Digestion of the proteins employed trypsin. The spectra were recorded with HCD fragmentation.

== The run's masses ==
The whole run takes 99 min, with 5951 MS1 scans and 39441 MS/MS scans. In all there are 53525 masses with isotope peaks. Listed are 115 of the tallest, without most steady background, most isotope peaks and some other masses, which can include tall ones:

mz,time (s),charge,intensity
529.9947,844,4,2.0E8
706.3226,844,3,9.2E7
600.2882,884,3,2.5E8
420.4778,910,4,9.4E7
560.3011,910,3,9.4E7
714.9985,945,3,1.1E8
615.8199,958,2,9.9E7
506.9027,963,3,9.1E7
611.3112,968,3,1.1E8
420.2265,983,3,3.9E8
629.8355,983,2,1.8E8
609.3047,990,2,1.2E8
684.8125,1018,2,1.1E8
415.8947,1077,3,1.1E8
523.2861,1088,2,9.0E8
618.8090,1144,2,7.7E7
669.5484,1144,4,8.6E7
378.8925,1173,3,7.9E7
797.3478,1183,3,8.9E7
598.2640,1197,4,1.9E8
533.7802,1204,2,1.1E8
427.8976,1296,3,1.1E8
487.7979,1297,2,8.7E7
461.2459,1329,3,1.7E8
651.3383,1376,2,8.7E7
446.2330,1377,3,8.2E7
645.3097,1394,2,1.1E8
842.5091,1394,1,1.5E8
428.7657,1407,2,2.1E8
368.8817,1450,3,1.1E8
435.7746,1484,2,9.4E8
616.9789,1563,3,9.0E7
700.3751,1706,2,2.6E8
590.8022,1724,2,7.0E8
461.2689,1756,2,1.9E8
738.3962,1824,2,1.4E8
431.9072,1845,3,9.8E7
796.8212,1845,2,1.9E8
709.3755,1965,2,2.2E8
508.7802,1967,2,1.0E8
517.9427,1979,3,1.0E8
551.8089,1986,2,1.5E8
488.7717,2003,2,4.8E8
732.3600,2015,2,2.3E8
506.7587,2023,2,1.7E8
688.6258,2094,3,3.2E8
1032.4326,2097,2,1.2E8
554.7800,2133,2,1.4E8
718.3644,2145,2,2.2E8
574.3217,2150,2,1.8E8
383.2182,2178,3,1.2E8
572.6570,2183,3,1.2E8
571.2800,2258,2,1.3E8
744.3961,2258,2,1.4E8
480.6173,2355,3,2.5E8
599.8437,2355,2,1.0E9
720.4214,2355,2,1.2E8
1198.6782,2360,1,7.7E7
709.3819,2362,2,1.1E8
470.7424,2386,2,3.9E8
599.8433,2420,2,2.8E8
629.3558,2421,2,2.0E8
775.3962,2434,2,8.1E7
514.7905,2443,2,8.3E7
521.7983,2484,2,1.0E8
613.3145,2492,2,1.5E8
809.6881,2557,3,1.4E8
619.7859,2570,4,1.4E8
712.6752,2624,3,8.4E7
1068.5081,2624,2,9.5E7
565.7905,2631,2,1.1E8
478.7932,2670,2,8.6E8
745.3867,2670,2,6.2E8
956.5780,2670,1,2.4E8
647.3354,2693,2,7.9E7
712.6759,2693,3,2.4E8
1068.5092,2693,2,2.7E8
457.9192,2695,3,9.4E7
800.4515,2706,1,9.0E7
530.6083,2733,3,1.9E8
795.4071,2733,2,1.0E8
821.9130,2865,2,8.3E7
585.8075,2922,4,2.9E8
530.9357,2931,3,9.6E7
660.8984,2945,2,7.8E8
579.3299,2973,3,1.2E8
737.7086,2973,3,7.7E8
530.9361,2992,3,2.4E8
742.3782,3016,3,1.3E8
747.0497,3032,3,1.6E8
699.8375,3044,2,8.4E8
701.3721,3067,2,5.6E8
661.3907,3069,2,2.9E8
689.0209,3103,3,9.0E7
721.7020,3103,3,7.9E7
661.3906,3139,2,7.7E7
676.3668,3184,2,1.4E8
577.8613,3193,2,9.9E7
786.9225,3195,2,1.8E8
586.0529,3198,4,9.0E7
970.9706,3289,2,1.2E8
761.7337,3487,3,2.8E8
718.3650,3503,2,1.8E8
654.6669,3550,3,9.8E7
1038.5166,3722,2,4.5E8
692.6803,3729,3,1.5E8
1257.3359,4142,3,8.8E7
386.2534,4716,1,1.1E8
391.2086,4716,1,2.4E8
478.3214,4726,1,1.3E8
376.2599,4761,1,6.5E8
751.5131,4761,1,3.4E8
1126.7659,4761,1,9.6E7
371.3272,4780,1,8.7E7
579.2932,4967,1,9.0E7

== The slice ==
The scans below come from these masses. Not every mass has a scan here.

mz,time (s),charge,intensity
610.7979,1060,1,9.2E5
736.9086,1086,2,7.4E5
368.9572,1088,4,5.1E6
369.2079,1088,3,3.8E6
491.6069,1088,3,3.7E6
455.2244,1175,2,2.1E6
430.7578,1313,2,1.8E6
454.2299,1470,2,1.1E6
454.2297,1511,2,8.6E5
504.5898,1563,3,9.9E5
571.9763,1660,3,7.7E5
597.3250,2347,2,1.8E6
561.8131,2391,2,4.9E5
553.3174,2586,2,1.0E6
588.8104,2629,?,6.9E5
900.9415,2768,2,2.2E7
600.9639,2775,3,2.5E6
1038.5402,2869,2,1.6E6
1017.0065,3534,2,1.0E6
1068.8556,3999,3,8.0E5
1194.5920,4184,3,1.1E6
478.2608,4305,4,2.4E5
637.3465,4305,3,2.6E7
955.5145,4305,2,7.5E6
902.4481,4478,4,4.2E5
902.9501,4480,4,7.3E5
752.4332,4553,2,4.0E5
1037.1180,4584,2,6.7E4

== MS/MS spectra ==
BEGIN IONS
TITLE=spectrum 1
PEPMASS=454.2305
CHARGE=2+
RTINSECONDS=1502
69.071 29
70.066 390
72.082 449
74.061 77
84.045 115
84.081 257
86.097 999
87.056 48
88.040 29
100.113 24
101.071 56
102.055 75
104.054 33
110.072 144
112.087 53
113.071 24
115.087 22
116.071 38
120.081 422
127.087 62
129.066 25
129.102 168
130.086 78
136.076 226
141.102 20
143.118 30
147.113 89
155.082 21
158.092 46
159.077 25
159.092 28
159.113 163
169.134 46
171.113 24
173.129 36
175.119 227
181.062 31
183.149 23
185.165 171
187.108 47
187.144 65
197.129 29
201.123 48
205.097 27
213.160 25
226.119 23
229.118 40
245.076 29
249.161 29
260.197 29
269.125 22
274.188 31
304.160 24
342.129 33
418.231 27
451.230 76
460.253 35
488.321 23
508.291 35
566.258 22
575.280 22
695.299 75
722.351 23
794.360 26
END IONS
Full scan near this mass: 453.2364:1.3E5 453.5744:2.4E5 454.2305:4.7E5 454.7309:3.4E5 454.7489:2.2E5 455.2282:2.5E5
Identified fragments: 72.082: imm V | 84.045: imm E-H2O | 86.097: imm L/I | 88.040: imm D | 102.055: imm E | 112.087: imm R-NH3 | 120.081: imm F | 158.092: y1-NH3 | 175.119: y1 | 185.165: a2 | 201.123: int(VE-CO) | 213.160: b2 | 229.118: int(VE) | 245.076: int(ED) | 304.160: y2 | 451.230: y3 | 566.258: y4 | 695.299: y5 | 794.360: y6
Candidate sequences:
  LVEDFER [99%]

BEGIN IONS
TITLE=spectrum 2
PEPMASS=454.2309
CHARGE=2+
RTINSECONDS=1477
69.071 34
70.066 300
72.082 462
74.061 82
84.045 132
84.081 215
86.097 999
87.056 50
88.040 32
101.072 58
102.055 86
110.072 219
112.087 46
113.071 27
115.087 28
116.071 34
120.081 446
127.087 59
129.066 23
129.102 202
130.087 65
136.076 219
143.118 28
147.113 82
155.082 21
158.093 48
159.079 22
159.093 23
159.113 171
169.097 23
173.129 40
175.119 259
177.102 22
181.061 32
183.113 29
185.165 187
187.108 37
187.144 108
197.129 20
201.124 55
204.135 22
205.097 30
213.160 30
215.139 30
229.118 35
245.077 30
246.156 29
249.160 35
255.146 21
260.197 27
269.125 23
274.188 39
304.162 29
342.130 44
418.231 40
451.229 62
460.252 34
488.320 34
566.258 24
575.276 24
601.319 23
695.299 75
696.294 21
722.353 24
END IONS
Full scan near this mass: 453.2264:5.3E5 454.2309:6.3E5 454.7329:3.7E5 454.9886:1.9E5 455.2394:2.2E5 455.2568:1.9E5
Same precursor as scan 1 and at about the same time. The peaks in common include that scan's b2, y1, y2, y3, y4 and y5.
Identified fragments: 72.082: imm V | 84.045: imm E-H2O | 86.097: imm L/I | 88.040: imm D | 102.055: imm E | 112.087: imm R-NH3 | 120.081: imm F | 158.093: y1-NH3 | 175.119: y1 | 185.165: a2 | 201.124: int(VE-CO) | 213.160: b2 | 229.118: int(VE) | 245.077: int(ED) | 304.162: y2 | 451.229: y3 | 566.258: y4 | 695.299: y5
Candidate sequences:
  LVEDFER [98%]

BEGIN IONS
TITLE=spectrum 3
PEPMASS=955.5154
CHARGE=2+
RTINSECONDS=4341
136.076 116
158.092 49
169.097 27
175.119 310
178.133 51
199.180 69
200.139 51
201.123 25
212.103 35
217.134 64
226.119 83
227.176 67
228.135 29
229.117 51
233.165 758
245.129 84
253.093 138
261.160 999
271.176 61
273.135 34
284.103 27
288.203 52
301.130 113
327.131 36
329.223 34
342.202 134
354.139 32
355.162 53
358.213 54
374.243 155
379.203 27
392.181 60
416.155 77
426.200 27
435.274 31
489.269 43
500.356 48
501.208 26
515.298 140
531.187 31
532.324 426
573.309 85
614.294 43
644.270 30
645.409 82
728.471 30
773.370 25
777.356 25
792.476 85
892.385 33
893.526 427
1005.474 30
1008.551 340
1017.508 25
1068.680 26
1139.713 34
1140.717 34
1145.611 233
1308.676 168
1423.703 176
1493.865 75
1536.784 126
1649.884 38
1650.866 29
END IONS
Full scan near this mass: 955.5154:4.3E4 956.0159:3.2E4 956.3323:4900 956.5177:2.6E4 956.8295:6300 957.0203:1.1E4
Identified fragments: 136.076: imm Y | 158.092: y1-NH3 | 175.119: y1 | 199.180: int(IL-CO) | 201.123: int(LD-CO) | 217.134: int(PF-CO) | 227.176: int(IL) | 229.117: int(LD) | 233.165: a2 | 245.129: int(PF) | 253.093: int(HD) | 261.160: b2 | 271.176: y2-NH3 | 273.135: int(YH-CO) | 288.203: y2 | 301.130: int(YH) | 342.202: int(ILD) | 354.139: int(HDT) | 358.213: int(FIP) | 374.243: b3 | 392.181: int(LDY) | 416.155: int(DYH) | 435.274: y3 | 489.269: int(FILD) | 501.208: int(HDTF) | 515.298: y4-NH3 | 531.187: int(DYHD) | 532.324: y4 | 573.309: y9 2+ | 645.409: y5 | 792.476: y6 | 893.526: y7 | 1008.551: y8 | 1017.508: b8 | 1145.611: y9 | 1308.676: y10 | 1423.703: y11 | 1536.784: y12 | 1649.884: y13
Candidate sequences:
  LFILDYHDTFIPFLR [99%]

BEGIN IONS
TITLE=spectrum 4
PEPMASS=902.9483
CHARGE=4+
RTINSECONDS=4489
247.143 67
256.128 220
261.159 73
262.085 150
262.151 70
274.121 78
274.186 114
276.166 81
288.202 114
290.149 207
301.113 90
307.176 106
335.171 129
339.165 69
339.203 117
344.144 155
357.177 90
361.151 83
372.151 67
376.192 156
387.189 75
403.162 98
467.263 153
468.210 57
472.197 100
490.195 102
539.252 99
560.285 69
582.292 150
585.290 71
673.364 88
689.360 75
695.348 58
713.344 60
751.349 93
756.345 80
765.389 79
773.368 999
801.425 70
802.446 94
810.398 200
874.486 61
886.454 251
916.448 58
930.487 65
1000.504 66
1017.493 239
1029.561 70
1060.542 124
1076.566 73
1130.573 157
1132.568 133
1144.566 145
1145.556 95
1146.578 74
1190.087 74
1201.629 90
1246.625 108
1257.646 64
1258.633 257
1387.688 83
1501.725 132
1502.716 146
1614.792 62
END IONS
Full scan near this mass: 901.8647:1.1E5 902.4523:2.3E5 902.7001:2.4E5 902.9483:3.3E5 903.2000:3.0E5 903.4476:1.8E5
Identified fragments: 262.151: y2 | 301.113: int(NEG) | 307.176: a2 | 335.171: b2 | 339.203: int(PQL) | 344.144: int(DLD) | 357.177: int(LQD) | 372.151: int(NEGA) | 376.192: y3 | 387.189: y6 2+ | 467.263: int(PQLQ) | 539.252: y4 | 560.285: b4 | 582.292: int(PQLQD) | 673.364: b5 | 756.345: y6-NH3 | 773.368: y6 | 801.425: b6 | 886.454: y7 | 916.448: b7 | 1144.566: b9 | 1145.556: b29 3+ | 1146.578: y9 | 1257.646: b10 | 1387.688: b11-NH3
Candidate sequences:
  K[Carbamyl]YPQLQDLDLFVSC[Carbamidomethyl]VEINEGALM[Oxidation]LPHYNSR [20%]
  [Carbamyl]-KYPQLQDLDLFVSC[Carbamidomethyl]VEINEGALM[Oxidation]LPHYNSR [15%]
The peaks do not settle the modification site.

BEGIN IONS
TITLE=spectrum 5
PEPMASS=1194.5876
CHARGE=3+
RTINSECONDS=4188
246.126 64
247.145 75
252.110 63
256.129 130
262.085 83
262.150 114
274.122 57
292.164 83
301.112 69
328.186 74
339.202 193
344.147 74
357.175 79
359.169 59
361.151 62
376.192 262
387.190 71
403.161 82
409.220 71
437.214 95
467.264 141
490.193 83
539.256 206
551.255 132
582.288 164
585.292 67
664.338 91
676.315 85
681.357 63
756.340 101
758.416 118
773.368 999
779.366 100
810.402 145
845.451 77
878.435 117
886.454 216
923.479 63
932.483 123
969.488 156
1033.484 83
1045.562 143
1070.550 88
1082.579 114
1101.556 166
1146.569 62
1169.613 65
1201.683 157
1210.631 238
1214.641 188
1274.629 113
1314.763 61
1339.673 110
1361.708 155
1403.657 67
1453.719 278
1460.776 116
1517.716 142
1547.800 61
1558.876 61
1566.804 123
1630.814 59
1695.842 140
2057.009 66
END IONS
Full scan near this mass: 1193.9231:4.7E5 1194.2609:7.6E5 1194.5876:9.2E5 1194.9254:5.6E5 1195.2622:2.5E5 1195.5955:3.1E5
Identified fragments: 247.145: int(FV) | 262.150: y2 | 292.164: b2 | 301.112: int(NEG) | 339.202: int(PQL) | 344.147: int(DLD) | 357.175: int(LQD) | 359.169: y3-NH3 | 376.192: y3 | 387.190: y6 2+ | 467.264: int(PQLQ) | 539.256: y4 | 582.288: int(PQLQD) | 676.315: y5 | 681.357: b11 2+ | 756.340: y6-NH3 | 758.416: b6 | 773.368: y6 | 886.454: y7 | 1101.556: b9 | 1146.569: b19 2+ | 1214.641: b10 | 1361.708: b11 | 1403.657: y24-H2O 2+ | 1453.719: b25 2+ | 1460.776: b12 | 1547.800: b13
Candidate sequences:
  KYPQLQDLDLFVSC[Carbamidomethyl]VEINEGALM[Dioxidation]LPHYNSR [35%]

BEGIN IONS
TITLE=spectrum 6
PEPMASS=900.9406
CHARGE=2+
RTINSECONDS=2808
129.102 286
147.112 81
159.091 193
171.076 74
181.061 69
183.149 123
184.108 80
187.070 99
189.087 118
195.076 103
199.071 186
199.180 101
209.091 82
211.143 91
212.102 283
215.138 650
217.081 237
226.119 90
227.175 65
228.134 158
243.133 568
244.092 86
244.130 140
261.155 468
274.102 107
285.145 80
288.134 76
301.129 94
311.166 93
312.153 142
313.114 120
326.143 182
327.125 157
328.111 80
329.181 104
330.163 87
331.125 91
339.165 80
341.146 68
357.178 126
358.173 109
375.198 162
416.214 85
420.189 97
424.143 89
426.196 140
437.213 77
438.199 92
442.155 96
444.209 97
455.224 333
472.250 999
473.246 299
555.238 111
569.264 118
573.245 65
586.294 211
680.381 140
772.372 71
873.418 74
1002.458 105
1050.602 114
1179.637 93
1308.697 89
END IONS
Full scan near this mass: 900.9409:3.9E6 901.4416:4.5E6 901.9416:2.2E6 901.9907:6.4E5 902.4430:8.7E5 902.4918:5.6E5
Identified fragments: 129.102: y1-H2O | 147.112: y1 | 159.091: imm W | 184.108: int(NP-CO) | 187.070: int(EG) | 189.087: int(ES-CO) | 199.071: int(ES-H2O) | 199.180: int(LI-CO) | 212.102: int(NP) | 215.138: a2 | 217.081: int(ES) | 227.175: int(LI) | 228.134: int(GGL) | 243.133: b2 | 244.092: int(EGG) | 244.130: y2-NH3 | 261.155: y2 | 274.102: int(SEG) | 288.134: int(TW) | 301.129: int(WN) | 312.153: b3-H2O | 326.143: int(NPN) | 330.163: b3 | 331.125: int(SEGG) | 357.178: int(EGGL) | 358.173: y3-NH3 | 375.198: y3 | 455.224: y4-NH3 | 472.250: y4 | 555.238: b6-H2O | 569.264: y5-NH3 | 573.245: b6 | 586.294: y5 | 772.372: y6 | 873.418: y7 | 1002.458: y8
Candidate sequences:
  IESEGGLIETWNPNNK [99%]

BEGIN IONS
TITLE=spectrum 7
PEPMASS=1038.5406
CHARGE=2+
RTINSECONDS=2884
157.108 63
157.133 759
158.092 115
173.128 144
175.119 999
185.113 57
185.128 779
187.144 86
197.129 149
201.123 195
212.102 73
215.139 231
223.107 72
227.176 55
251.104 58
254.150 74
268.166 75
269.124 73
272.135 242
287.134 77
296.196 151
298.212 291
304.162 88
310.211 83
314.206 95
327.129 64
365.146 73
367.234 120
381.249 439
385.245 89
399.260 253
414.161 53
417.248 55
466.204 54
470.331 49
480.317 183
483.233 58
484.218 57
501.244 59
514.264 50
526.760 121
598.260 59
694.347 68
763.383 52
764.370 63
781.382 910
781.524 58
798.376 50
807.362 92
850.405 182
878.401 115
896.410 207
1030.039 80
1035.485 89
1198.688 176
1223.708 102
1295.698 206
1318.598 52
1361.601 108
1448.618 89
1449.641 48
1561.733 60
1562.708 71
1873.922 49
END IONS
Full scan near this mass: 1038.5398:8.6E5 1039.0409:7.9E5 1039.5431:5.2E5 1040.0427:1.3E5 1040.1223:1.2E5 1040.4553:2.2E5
Identified fragments: 157.108: y1-H2O | 157.133: a2 | 158.092: y1-NH3 | 173.128: int(TV-CO) | 175.119: y1 | 185.128: b2 | 187.144: int(LT-CO) | 197.129: int(LT-H2O) | 201.123: int(TV) | 212.102: int(PN) | 215.139: int(LT) | 223.107: int(SY-CO) | 227.176: int(IL) | 251.104: int(SY) | 272.135: int(DR) | 287.134: y2-NH3 | 296.196: int(LTV-H2O) | 298.212: b3 | 304.162: y2 | 314.206: int(LTV) | 327.129: int(PND) | 365.146: int(SYN) | 381.249: b4-H2O | 399.260: b4 | 414.161: int(SPND) | 417.248: y3 | 480.317: b5-H2O | 483.233: int(PNDR) | 514.264: y4-NH3 | 598.260: int(PNDRN[Deamidated]) | 694.347: y5 | 781.382: y6 | 878.401: y7-H2O | 896.410: y7 | 1035.485: y8-NH3 | 1295.698: b12 | 1361.601: y11-NH3 | 1561.733: y13-NH3
Candidate sequences:
  AILTVLSPNDRN[Deamidated]SYNLER [99%]

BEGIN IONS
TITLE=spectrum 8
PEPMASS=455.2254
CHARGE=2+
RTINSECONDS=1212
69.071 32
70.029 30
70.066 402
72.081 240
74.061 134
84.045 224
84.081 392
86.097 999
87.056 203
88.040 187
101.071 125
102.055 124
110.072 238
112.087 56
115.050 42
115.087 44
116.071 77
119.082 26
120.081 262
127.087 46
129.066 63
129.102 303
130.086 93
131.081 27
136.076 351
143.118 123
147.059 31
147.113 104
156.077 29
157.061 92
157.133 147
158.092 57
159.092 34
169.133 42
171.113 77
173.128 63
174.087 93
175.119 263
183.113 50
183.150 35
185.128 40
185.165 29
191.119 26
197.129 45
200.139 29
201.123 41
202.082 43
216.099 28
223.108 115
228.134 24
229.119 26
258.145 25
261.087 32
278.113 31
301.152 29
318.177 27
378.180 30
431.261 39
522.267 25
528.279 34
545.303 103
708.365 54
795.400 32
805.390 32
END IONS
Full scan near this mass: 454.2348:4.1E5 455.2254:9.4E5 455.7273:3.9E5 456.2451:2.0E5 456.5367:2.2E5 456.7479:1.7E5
Identified fragments: 84.045: imm E-H2O | 86.097: imm L/I | 87.056: a1 | 101.071: imm Q | 102.055: imm E | 112.087: imm R-NH3 | 136.076: imm Y | 158.092: y1-NH3 | 174.087: a2 | 175.119: y1 | 202.082: b2 | 528.279: y4-NH3 | 545.303: y4 | 708.365: y5 | 795.400: y6
Candidate sequences:
  NSYQEIR [95%]

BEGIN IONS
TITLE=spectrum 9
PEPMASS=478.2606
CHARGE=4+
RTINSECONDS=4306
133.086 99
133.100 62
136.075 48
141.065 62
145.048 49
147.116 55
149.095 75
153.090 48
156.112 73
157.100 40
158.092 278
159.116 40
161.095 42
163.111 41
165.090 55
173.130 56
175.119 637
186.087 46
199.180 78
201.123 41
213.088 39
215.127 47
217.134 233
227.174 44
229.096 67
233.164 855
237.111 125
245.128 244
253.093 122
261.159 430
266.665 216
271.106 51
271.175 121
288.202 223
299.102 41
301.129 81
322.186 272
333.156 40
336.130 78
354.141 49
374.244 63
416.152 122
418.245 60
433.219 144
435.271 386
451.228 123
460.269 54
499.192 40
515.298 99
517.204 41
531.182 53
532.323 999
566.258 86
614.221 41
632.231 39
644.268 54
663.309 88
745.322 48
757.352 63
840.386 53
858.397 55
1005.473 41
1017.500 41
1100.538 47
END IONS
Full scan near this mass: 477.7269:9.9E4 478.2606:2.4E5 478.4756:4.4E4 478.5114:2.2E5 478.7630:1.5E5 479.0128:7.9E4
The same neutral mass as scan 3, at another charge. Recurring here: scan 3's b2, b3, b8, y1, y2, y3 and y4.
Identified fragments: 136.075: imm Y | 158.092: y1-NH3 | 175.119: y1 | 199.180: int(IL-CO) | 217.134: int(PF-CO) | 227.174: int(IL) | 233.164: a2 | 245.128: int(PF) | 253.093: int(HD) | 261.159: b2 | 266.665: y4 2+ | 271.175: y2-NH3 | 288.202: y2 | 301.129: int(YH) | 336.130: int(HDT-H2O) | 354.141: int(HDT) | 374.244: b3 | 418.245: y3-NH3 | 435.271: y3 | 515.298: y4-NH3 | 517.204: int(YHDT) | 531.182: int(DYHD) | 532.323: y4 | 1017.500: b8 | 1100.538: b9-H2O
Candidate sequences:
  LFILDYHDTFIPFLR [99%]

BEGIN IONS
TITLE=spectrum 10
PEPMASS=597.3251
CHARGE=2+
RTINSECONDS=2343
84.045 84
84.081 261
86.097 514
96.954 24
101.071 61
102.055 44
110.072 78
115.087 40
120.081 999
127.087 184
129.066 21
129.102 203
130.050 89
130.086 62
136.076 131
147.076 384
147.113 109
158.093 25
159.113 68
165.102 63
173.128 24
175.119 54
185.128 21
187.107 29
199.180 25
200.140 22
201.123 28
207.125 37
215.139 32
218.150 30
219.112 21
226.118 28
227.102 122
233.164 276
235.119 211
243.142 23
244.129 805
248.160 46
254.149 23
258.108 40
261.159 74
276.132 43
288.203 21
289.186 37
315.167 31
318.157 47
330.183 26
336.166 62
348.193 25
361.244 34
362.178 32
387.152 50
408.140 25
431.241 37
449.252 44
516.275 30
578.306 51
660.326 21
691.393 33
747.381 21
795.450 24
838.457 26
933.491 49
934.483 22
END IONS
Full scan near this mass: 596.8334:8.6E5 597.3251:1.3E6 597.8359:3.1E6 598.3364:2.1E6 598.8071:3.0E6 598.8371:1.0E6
Identified fragments: 84.045: imm E-H2O | 84.081: imm K-NH3 | 86.097: imm L/I | 101.071: imm Q | 102.055: imm E | 120.081: imm F | 129.102: y1-H2O | 130.086: y1-NH3 | 147.113: y1 | 233.164: a2 | 248.160: y2 | 261.159: b2 | 315.167: int(SVQ) | 330.183: b3-H2O | 348.193: b3 | 361.244: y3 | 387.152: int(QEE) | 747.381: y6 | 933.491: y8
Candidate sequences:
  FLSVQEELTK [99%]

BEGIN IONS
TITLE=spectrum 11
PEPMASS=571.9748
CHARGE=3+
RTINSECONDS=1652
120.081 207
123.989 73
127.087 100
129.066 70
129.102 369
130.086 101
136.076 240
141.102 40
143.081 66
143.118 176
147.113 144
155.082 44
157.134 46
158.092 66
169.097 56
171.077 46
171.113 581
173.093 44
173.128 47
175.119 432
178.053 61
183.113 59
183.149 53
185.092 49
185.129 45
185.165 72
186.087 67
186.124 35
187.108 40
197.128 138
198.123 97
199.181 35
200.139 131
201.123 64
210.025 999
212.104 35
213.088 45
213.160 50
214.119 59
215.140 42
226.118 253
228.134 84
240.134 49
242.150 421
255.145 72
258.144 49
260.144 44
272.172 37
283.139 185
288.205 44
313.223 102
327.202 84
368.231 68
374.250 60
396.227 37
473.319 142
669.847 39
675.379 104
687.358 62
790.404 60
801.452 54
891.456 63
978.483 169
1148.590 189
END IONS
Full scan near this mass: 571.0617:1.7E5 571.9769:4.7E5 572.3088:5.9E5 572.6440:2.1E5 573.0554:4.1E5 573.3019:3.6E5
Identified fragments: 143.118: a2 | 158.092: y1-NH3 | 171.113: b2 | 175.119: y1 | 228.134: int(GAV) | 240.134: int(GLS-H2O) | 242.150: b3 | 258.144: int(GLS) | 283.139: int(PQG) | 374.250: y3 | 473.319: y4 | 675.379: y6 | 687.358: y13 2+ | 790.404: y7 | 891.456: y8 | 978.483: y9 | 1148.590: y11
Candidate sequences:
  IGAVPQGLSTDSDVAKR [99%]

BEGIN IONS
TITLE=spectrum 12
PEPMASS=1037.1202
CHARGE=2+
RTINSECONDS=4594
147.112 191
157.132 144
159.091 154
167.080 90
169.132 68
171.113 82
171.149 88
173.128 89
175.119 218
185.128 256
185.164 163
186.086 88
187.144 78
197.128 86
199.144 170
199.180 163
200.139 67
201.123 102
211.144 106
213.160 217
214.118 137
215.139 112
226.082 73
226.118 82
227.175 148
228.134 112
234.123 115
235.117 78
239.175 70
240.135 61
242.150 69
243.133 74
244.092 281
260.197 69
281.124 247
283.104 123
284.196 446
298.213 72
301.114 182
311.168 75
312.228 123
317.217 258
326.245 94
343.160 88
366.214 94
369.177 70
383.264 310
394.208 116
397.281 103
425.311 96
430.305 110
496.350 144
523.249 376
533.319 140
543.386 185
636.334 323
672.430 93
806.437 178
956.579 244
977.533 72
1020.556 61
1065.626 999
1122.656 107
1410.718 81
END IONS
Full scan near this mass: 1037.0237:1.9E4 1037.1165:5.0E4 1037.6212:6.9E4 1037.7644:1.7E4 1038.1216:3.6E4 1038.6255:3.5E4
Identified fragments: no ion series assigned
Candidate sequences: not identified

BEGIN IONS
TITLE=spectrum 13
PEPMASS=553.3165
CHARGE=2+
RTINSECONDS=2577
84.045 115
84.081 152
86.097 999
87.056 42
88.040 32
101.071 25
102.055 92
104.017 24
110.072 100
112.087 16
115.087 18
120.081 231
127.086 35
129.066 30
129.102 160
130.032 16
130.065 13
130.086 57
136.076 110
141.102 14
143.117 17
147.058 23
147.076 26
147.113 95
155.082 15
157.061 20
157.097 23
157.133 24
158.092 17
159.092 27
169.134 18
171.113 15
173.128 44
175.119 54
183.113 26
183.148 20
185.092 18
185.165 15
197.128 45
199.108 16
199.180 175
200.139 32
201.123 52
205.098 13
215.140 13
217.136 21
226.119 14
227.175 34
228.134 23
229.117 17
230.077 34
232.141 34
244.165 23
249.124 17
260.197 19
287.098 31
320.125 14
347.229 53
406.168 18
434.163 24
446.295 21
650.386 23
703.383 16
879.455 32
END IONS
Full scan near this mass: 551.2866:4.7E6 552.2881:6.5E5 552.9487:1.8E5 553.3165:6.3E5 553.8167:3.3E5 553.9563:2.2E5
Identified fragments: 84.081: imm K-NH3 | 86.097: imm L/I | 87.056: imm N | 88.040: imm D | 120.081: imm F | 129.102: y1-H2O | 130.086: y1-NH3 | 147.113: y1 | 173.128: int(SI-CO) | 183.113: int(SI-H2O) | 199.180: a2 | 200.139: int(LN-CO) | 201.123: int(SI) | 205.098: int(GF) | 227.175: b2 | 228.134: int(LN) | 230.077: int(ND) | 260.197: y2 | 287.098: int(NDG) | 320.125: int(DGF) | 347.229: y3 | 434.163: int(NDGF) | 446.295: y4 | 650.386: y6 | 879.455: y8
Candidate sequences:
  LLNDGFVSIK [99%]

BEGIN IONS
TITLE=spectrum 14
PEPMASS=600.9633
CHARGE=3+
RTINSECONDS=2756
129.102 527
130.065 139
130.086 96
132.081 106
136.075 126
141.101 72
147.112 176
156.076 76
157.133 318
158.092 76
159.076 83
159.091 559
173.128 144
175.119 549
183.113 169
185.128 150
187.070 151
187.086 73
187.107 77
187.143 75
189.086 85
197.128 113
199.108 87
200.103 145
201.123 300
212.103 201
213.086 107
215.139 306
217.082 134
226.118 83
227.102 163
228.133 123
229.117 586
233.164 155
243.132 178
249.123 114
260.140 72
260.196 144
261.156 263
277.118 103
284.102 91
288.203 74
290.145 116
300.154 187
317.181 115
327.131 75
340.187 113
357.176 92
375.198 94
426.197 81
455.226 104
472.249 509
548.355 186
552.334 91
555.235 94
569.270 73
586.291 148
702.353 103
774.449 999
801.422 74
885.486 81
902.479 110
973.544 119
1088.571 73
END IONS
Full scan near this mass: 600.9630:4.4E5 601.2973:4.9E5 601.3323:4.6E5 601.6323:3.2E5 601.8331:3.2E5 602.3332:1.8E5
The same neutral mass as scan 6, in a different charge state. The peaks in common include scan 6's b2, y1, y2, y3, y4 and y5.
Identified fragments: 129.102: y1-H2O | 130.086: y1-NH3 | 147.112: y1 | 159.091: imm W | 215.139: a2 | 228.133: int(GGL) | 243.132: b2 | 261.156: y2 | 357.176: int(EGGL) | 375.198: y3 | 455.226: y4-NH3 | 472.249: y4 | 555.235: b6-H2O | 569.270: y5-NH3 | 586.291: y5
Candidate sequences:
  IESEGGLIETWNPNNK [90%]
Likely interfering peptide: LDAQPELFIR, charge 2, m/z 601.33; its peaks: 175.119: y1 | 229.117: b2 | 288.203: y2 | 300.154: b3 | 548.355: y4 | 774.449: y6 | 973.544: y8 | 1088.571: y9

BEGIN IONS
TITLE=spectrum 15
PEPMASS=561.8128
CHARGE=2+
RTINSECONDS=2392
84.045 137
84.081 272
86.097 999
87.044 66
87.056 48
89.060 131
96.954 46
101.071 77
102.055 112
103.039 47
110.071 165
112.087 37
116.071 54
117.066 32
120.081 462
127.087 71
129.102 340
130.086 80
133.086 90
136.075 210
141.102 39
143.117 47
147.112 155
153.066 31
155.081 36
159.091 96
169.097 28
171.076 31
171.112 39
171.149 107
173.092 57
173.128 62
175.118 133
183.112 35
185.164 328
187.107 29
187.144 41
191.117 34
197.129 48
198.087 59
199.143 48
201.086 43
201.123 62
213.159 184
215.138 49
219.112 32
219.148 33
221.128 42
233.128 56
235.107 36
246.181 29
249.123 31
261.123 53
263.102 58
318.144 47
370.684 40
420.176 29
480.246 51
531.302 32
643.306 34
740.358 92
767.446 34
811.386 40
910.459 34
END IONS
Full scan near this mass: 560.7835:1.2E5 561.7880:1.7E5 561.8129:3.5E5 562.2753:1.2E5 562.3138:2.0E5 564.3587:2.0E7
Identified fragments: 84.045: imm E-H2O | 84.081: imm K-NH3 | 86.097: imm L/I | 102.055: imm E | 120.081: imm F | 129.102: y1-H2O | 130.086: y1-NH3 | 136.075: imm Y | 141.102: int(AP-CO) | 143.117: int(VA-CO) | 147.112: y1 | 169.097: int(AP) | 171.112: int(VA) | 171.149: int(VV-CO) | 185.164: a2 | 199.143: int(VV) | 213.159: b2 | 233.128: int(PY-CO) | 261.123: int(PY) | 318.144: int(PYG) | 370.684: y6 2+ | 480.246: y4 | 643.306: y5 | 740.358: y6 | 910.459: y8
Candidate sequences:
  LVVAPYGFEK [99%]

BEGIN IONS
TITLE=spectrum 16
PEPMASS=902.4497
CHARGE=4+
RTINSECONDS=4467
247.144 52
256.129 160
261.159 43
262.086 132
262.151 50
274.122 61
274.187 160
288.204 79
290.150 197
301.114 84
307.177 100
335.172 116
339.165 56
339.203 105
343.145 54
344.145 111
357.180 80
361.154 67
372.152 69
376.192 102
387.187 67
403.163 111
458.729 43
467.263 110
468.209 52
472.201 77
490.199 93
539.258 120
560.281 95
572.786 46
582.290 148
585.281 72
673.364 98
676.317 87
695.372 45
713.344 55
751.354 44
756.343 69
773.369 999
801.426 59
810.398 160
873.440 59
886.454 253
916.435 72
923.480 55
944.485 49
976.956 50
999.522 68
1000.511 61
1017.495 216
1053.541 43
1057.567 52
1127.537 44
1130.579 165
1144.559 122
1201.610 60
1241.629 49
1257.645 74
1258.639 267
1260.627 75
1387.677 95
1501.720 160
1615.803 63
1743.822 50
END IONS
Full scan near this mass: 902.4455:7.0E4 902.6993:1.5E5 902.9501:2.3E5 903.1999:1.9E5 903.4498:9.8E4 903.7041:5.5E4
Identified fragments: 247.144: int(FV) | 261.159: int(LF) | 262.151: y2 | 301.114: int(NEG) | 339.203: int(PQL) | 372.152: int(NEGA) | 376.192: y3 | 387.187: y6 2+ | 467.263: int(PQLQ) | 539.258: y4 | 582.290: int(PQLQD) | 676.317: y5 | 695.372: int(PQLQDL) | 751.354: y13 2+ | 756.343: y6-NH3 | 773.369: y6 | 873.440: b7 | 886.454: y7 | 1017.495: y8 | 1053.541: b17 2+ | 1130.579: y9 | 1201.610: y10 | 1258.639: y11 | 1387.677: y12 | 1501.720: y13 | 1743.822: y15
Candidate sequences:
  KYPQLQDLD[Carbamidomethyl]LFVSC[Carbamidomethyl]VEINEGALMLPHYNSR [10%]
  [Carbamidomethyl]-KYPQLQDLDLFVSC[Carbamidomethyl]VEINEGALMLPHYNSR [5%]
  K[Carbamidomethyl]YPQLQDLDLFVSC[Carbamidomethyl]VEINEGALMLPHYNSR [5%]
  KYPQLQDLDLFVSC[Carbamidomethyl]VE[Carbamidomethyl]INEGALMLPHYNSR [5%]
The peaks do not settle the modification site.

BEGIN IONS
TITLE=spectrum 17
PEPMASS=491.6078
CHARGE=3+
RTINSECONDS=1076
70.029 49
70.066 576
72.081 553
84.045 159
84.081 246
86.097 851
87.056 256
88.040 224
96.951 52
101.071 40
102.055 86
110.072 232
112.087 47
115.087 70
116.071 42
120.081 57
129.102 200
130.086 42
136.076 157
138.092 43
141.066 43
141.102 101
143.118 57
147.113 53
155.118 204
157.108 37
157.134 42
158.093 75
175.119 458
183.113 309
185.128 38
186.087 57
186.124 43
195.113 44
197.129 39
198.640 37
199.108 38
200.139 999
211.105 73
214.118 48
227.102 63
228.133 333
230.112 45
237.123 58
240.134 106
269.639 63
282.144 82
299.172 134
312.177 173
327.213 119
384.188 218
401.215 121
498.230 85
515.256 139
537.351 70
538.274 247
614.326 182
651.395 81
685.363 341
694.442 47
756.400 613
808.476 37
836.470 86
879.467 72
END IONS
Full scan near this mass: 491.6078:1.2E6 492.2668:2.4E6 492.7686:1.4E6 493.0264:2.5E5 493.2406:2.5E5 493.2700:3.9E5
Identified fragments: 70.066: imm P | 72.081: imm V | 84.045: imm E-H2O | 86.097: imm L/I | 87.056: imm N | 102.055: imm E | 110.072: imm H | 112.087: imm R-NH3 | 157.108: y1-H2O | 158.093: y1-NH3 | 175.119: y1 | 269.639: y4 2+ | 312.177: y2 | 327.213: b3 | 537.351: b5 | 538.274: y4 | 614.326: y11-H2O 2+ | 651.395: b6 | 808.476: a8 | 836.470: b8
Candidate sequences:
  ARVPLNANVPEHR [99%]
Likely interfering peptide: NLAAVNPER, charge 2, m/z 492.27; its peaks: 228.133: b2 | 299.172: b3 | 401.215: y3 | 515.256: y4 | 685.363: y6 | 756.400: y7

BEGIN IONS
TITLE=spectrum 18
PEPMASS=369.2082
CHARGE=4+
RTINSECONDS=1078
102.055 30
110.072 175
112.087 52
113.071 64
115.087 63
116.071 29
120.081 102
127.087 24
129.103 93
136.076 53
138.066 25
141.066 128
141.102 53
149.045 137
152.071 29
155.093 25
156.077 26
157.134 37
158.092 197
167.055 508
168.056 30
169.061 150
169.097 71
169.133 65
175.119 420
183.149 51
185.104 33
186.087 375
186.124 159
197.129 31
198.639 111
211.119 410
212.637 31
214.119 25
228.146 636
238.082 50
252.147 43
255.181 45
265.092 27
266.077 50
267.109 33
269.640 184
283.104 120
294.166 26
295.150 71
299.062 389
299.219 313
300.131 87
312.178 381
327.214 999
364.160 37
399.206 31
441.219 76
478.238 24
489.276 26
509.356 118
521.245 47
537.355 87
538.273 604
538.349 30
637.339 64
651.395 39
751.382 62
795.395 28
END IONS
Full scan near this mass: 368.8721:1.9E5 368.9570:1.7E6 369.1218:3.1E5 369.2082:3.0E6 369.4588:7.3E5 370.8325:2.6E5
Identified fragments: 102.055: imm E | 110.072: imm H | 112.087: imm R-NH3 | 158.092: y1-NH3 | 169.133: int(VP-CO) | 175.119: y1 | 186.087: int(NA) | 186.124: int(NV-CO) | 197.129: int(VP) | 211.119: b2-NH3 | 212.637: b4 2+ | 214.119: int(NV) | 228.146: b2 | 267.109: int(EH) | 269.640: y4 2+ | 294.166: y2-H2O | 295.150: y2-NH3 | 299.219: a3 | 300.131: int(NAN) | 312.178: y2 | 327.214: b3 | 364.160: int(PEH) | 441.219: y3 | 509.356: a5 | 521.245: y4-NH3 | 537.355: b5 | 538.273: y4 | 637.339: y5 | 651.395: b6 | 751.382: y6
Candidate sequences:
  ARVPLNANVPEHR via the M+1 peak [99%]

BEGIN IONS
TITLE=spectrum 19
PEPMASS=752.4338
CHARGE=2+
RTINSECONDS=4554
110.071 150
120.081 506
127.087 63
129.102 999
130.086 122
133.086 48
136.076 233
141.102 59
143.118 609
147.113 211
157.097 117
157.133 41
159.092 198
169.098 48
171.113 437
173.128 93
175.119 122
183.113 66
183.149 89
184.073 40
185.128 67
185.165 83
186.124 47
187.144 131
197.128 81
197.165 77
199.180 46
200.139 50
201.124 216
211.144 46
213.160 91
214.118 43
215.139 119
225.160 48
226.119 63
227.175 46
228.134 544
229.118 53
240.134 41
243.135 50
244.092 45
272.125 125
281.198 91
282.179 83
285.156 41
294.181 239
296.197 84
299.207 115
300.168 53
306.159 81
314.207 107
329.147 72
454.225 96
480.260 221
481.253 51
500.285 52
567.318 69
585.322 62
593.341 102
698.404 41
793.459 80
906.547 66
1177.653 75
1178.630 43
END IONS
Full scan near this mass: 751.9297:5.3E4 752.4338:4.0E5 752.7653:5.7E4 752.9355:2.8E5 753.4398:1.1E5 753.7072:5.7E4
Identified fragments: 120.081: imm F | 129.102: y1-H2O | 130.086: y1-NH3 | 143.118: a2 | 147.113: y1 | 157.097: int(GV) | 159.092: imm W | 171.113: b2 | 173.128: int(IS-CO) | 183.113: int(IS-H2O) | 185.165: int(VI-CO) | 199.180: int(LL-CO) | 200.139: a3 | 201.124: int(IS) | 213.160: int(VI) | 214.118: int(GVG) | 227.175: int(LL) | 228.134: b3 | 272.125: int(VGD) | 294.181: y2 | 296.197: int(ISL-H2O) | 314.207: int(ISL) | 329.147: int(GVGD) | 480.260: y3 | 500.285: int(SLLW) | 593.341: y4 | 793.459: y6 | 906.547: y7 | 1177.653: y10
Candidate sequences:
  GLGVGDVISLLWFK [99%]

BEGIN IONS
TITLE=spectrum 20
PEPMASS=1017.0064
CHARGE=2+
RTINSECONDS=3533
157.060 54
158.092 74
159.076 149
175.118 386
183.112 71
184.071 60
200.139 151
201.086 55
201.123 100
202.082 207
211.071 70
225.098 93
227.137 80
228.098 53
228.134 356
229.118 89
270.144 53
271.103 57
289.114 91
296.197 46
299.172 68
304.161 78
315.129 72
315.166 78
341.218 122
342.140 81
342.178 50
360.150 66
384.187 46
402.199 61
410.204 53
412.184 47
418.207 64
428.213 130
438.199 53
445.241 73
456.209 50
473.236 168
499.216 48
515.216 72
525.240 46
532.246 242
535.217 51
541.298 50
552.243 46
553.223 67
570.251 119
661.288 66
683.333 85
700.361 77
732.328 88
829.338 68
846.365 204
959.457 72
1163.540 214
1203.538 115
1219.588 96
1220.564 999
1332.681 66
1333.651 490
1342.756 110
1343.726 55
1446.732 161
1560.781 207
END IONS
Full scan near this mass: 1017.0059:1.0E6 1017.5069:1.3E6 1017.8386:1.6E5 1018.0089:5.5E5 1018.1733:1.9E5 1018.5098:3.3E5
Identified fragments: 158.092: y1-NH3 | 159.076: b2 | 175.118: y1 | 184.071: int(SN-H2O) | 200.139: int(NL-CO) | 201.086: int(AE) | 202.082: int(SN) | 228.098: b3-H2O | 228.134: int(NL) | 271.103: int(SSN-H2O) | 289.114: int(SSN) | 299.172: int(INA) | 304.161: y2 | 315.129: int(NAE) | 315.166: int(SNL) | 341.218: int(LNL) | 342.140: b4-H2O | 342.178: int(NLN) | 360.150: b4 | 402.199: int(SSNL) | 418.207: y3 | 428.213: int(INAE) | 445.241: a5 | 456.209: b5-NH3 | 473.236: b5 | 515.216: y4-NH3 | 532.246: y4 | 570.251: b6-NH3 | 661.288: y5 | 683.333: b7-NH3 | 700.361: b7 | 732.328: y6 | 829.338: y7-NH3 | 846.365: y7 | 959.457: y8 | 1163.540: y10 | 1203.538: y11-NH3 | 1220.564: y11 | 1333.651: y12 | 1446.732: y13 | 1560.781: y14
Candidate sequences:
  ASSNLNLLGFGINAENNER [99%]

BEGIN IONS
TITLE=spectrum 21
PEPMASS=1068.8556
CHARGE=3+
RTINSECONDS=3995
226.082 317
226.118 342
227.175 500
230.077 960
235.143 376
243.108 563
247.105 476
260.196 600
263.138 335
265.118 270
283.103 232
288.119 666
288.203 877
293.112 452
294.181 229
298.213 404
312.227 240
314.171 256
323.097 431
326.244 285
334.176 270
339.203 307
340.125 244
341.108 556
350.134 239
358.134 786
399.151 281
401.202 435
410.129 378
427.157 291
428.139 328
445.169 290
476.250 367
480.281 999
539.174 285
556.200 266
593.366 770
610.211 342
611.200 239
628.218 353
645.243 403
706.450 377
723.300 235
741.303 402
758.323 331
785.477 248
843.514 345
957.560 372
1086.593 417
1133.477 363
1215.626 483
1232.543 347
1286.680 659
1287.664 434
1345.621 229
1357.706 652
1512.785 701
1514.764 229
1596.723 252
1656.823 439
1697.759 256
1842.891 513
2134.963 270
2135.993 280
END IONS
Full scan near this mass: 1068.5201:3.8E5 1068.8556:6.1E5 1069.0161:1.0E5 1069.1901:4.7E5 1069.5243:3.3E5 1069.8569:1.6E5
Identified fragments: 227.175: int(LI) | 230.077: b2 | 235.143: int(VY-CO) | 243.108: int(NQ) | 260.196: y2 | 263.138: int(VY) | 265.118: int(YE-CO) | 288.119: int(SEA) | 293.112: int(YE) | 298.213: int(ALI) | 312.227: int(IVV) | 314.171: int(EAL) | 326.244: int(LIV) | 334.176: int(LGY) | 340.125: b3-H2O | 341.108: b3-NH3 | 350.134: int(YEG) | 358.134: b3 | 401.202: int(SEAL) | 427.157: b4-H2O | 428.139: b4-NH3 | 445.169: b4 | 480.281: y4 | 556.200: b5-H2O | 593.366: y5 | 628.218: b6-NH3 | 645.243: b6 | 706.450: y6 | 741.303: b7-NH3 | 758.323: b7 | 843.514: y7 | 957.560: y8 | 1086.593: y9 | 1215.626: y10 | 1286.680: y11 | 1357.706: y12 | 1656.823: y15 | 1842.891: y17 | 2134.963: y19
Candidate sequences:
  DNQSEALIVVYEGEGNQAAEENHLLGYLK via the M+1 peak [99%]

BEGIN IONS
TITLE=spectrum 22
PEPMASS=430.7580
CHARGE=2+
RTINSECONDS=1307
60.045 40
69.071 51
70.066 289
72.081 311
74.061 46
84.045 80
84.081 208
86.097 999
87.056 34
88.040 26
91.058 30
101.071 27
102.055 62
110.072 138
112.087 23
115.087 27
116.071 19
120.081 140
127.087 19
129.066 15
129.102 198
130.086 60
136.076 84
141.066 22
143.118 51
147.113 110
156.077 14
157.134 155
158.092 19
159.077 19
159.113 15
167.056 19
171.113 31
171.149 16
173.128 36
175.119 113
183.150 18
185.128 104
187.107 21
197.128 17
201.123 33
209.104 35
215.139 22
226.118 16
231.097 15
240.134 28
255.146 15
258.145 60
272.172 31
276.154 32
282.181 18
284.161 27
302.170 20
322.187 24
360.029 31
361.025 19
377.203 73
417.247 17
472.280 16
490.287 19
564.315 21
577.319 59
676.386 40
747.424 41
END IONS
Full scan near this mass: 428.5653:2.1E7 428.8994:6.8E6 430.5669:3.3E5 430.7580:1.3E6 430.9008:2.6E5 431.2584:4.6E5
Identified fragments: 60.045: imm S | 72.081: imm V | 74.061: imm T | 84.045: imm E-H2O | 84.081: imm K-NH3 | 86.097: imm L/I | 102.055: imm E | 129.102: y1-H2O | 130.086: y1-NH3 | 143.118: int(AV-CO) | 147.113: y1 | 157.134: a2 | 159.113: int(VS-CO) | 171.113: int(AV) | 173.128: int(SL-CO) | 185.128: b2 | 187.107: int(VS) | 197.128: int(LT-H2O) | 201.123: int(SL) | 215.139: int(LT) | 231.097: int(TE) | 258.145: y2-H2O | 276.154: y2 | 284.161: int(SLT-H2O) | 302.170: int(SLT) | 377.203: y3 | 472.280: y4-H2O | 490.287: y4 | 577.319: y5 | 676.386: y6 | 747.424: y7
Candidate sequences:
  IAVSLTEK [99%]

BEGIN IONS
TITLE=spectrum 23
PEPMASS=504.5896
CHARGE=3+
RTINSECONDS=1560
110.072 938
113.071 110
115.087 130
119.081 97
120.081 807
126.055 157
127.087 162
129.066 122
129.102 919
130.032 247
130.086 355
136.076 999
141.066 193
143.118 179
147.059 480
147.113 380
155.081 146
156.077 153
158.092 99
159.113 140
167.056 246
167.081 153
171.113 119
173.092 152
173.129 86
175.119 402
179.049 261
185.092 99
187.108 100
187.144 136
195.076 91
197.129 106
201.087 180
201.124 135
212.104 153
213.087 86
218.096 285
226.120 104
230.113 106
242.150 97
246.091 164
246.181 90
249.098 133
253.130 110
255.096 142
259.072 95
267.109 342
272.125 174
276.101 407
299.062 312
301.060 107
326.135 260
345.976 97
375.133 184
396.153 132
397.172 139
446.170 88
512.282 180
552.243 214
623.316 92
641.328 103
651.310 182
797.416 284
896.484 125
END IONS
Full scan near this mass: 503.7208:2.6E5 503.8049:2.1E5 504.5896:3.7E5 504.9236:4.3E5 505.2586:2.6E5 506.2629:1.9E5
Identified fragments: 110.072: imm H | 129.102: y1-H2O | 130.086: y1-NH3 | 147.059: a1 | 147.113: y1 | 218.096: a2 | 242.150: int(AAV) | 246.091: b2 | 246.181: y2 | 272.125: int(AEA) | 375.133: b3 | 396.153: int(EHE) | 446.170: b4 | 512.282: y4 | 623.316: y5-H2O | 641.328: y5 | 797.416: y7 | 896.484: y8
Candidate sequences:
  C[Propionamide]AEAAVVGVEHEVK [75%]

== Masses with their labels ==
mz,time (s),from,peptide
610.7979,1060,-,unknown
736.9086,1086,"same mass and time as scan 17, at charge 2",ARVPLNANVPEHR
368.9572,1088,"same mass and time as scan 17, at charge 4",ARVPLNANVPEHR
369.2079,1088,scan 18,ARVPLNANVPEHR via the M+1 peak
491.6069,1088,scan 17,ARVPLNANVPEHR
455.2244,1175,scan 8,NSYQEIR
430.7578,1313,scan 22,IAVSLTEK
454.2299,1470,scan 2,LVEDFER
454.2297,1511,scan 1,LVEDFER
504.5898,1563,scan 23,C[Propionamide]AEAAVVGVEHEVK (uncertain)
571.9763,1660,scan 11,IGAVPQGLSTDSDVAKR
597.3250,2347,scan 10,FLSVQEELTK
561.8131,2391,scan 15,LVVAPYGFEK
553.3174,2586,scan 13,LLNDGFVSIK
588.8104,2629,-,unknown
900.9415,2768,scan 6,IESEGGLIETWNPNNK
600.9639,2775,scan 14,IESEGGLIETWNPNNK
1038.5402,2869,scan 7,AILTVLSPNDRN[Deamidated]SYNLER
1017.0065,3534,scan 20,ASSNLNLLGFGINAENNER
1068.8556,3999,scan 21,DNQSEALIVVYEGEGNQAAEENHLLGYLK via the M+1 peak
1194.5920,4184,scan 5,KYPQLQDLDLFVSC[Carbamidomethyl]VEINEGALM[Dioxidation]LPHYNSR (only a guess)
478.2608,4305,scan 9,LFILDYHDTFIPFLR
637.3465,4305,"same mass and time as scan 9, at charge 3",LFILDYHDTFIPFLR
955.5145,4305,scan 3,LFILDYHDTFIPFLR
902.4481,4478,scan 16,KYPQLQDLD[Carbamidomethyl]LFVSC[Carbamidomethyl]VEINEGALMLPHYNSR (only a guess)
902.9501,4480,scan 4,K[Carbamyl]YPQLQDLDLFVSC[Carbamidomethyl]VEINEGALM[Oxidation]LPHYNSR (only a guess)
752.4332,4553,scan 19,GLGVGDVISLLWFK
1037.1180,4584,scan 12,unknown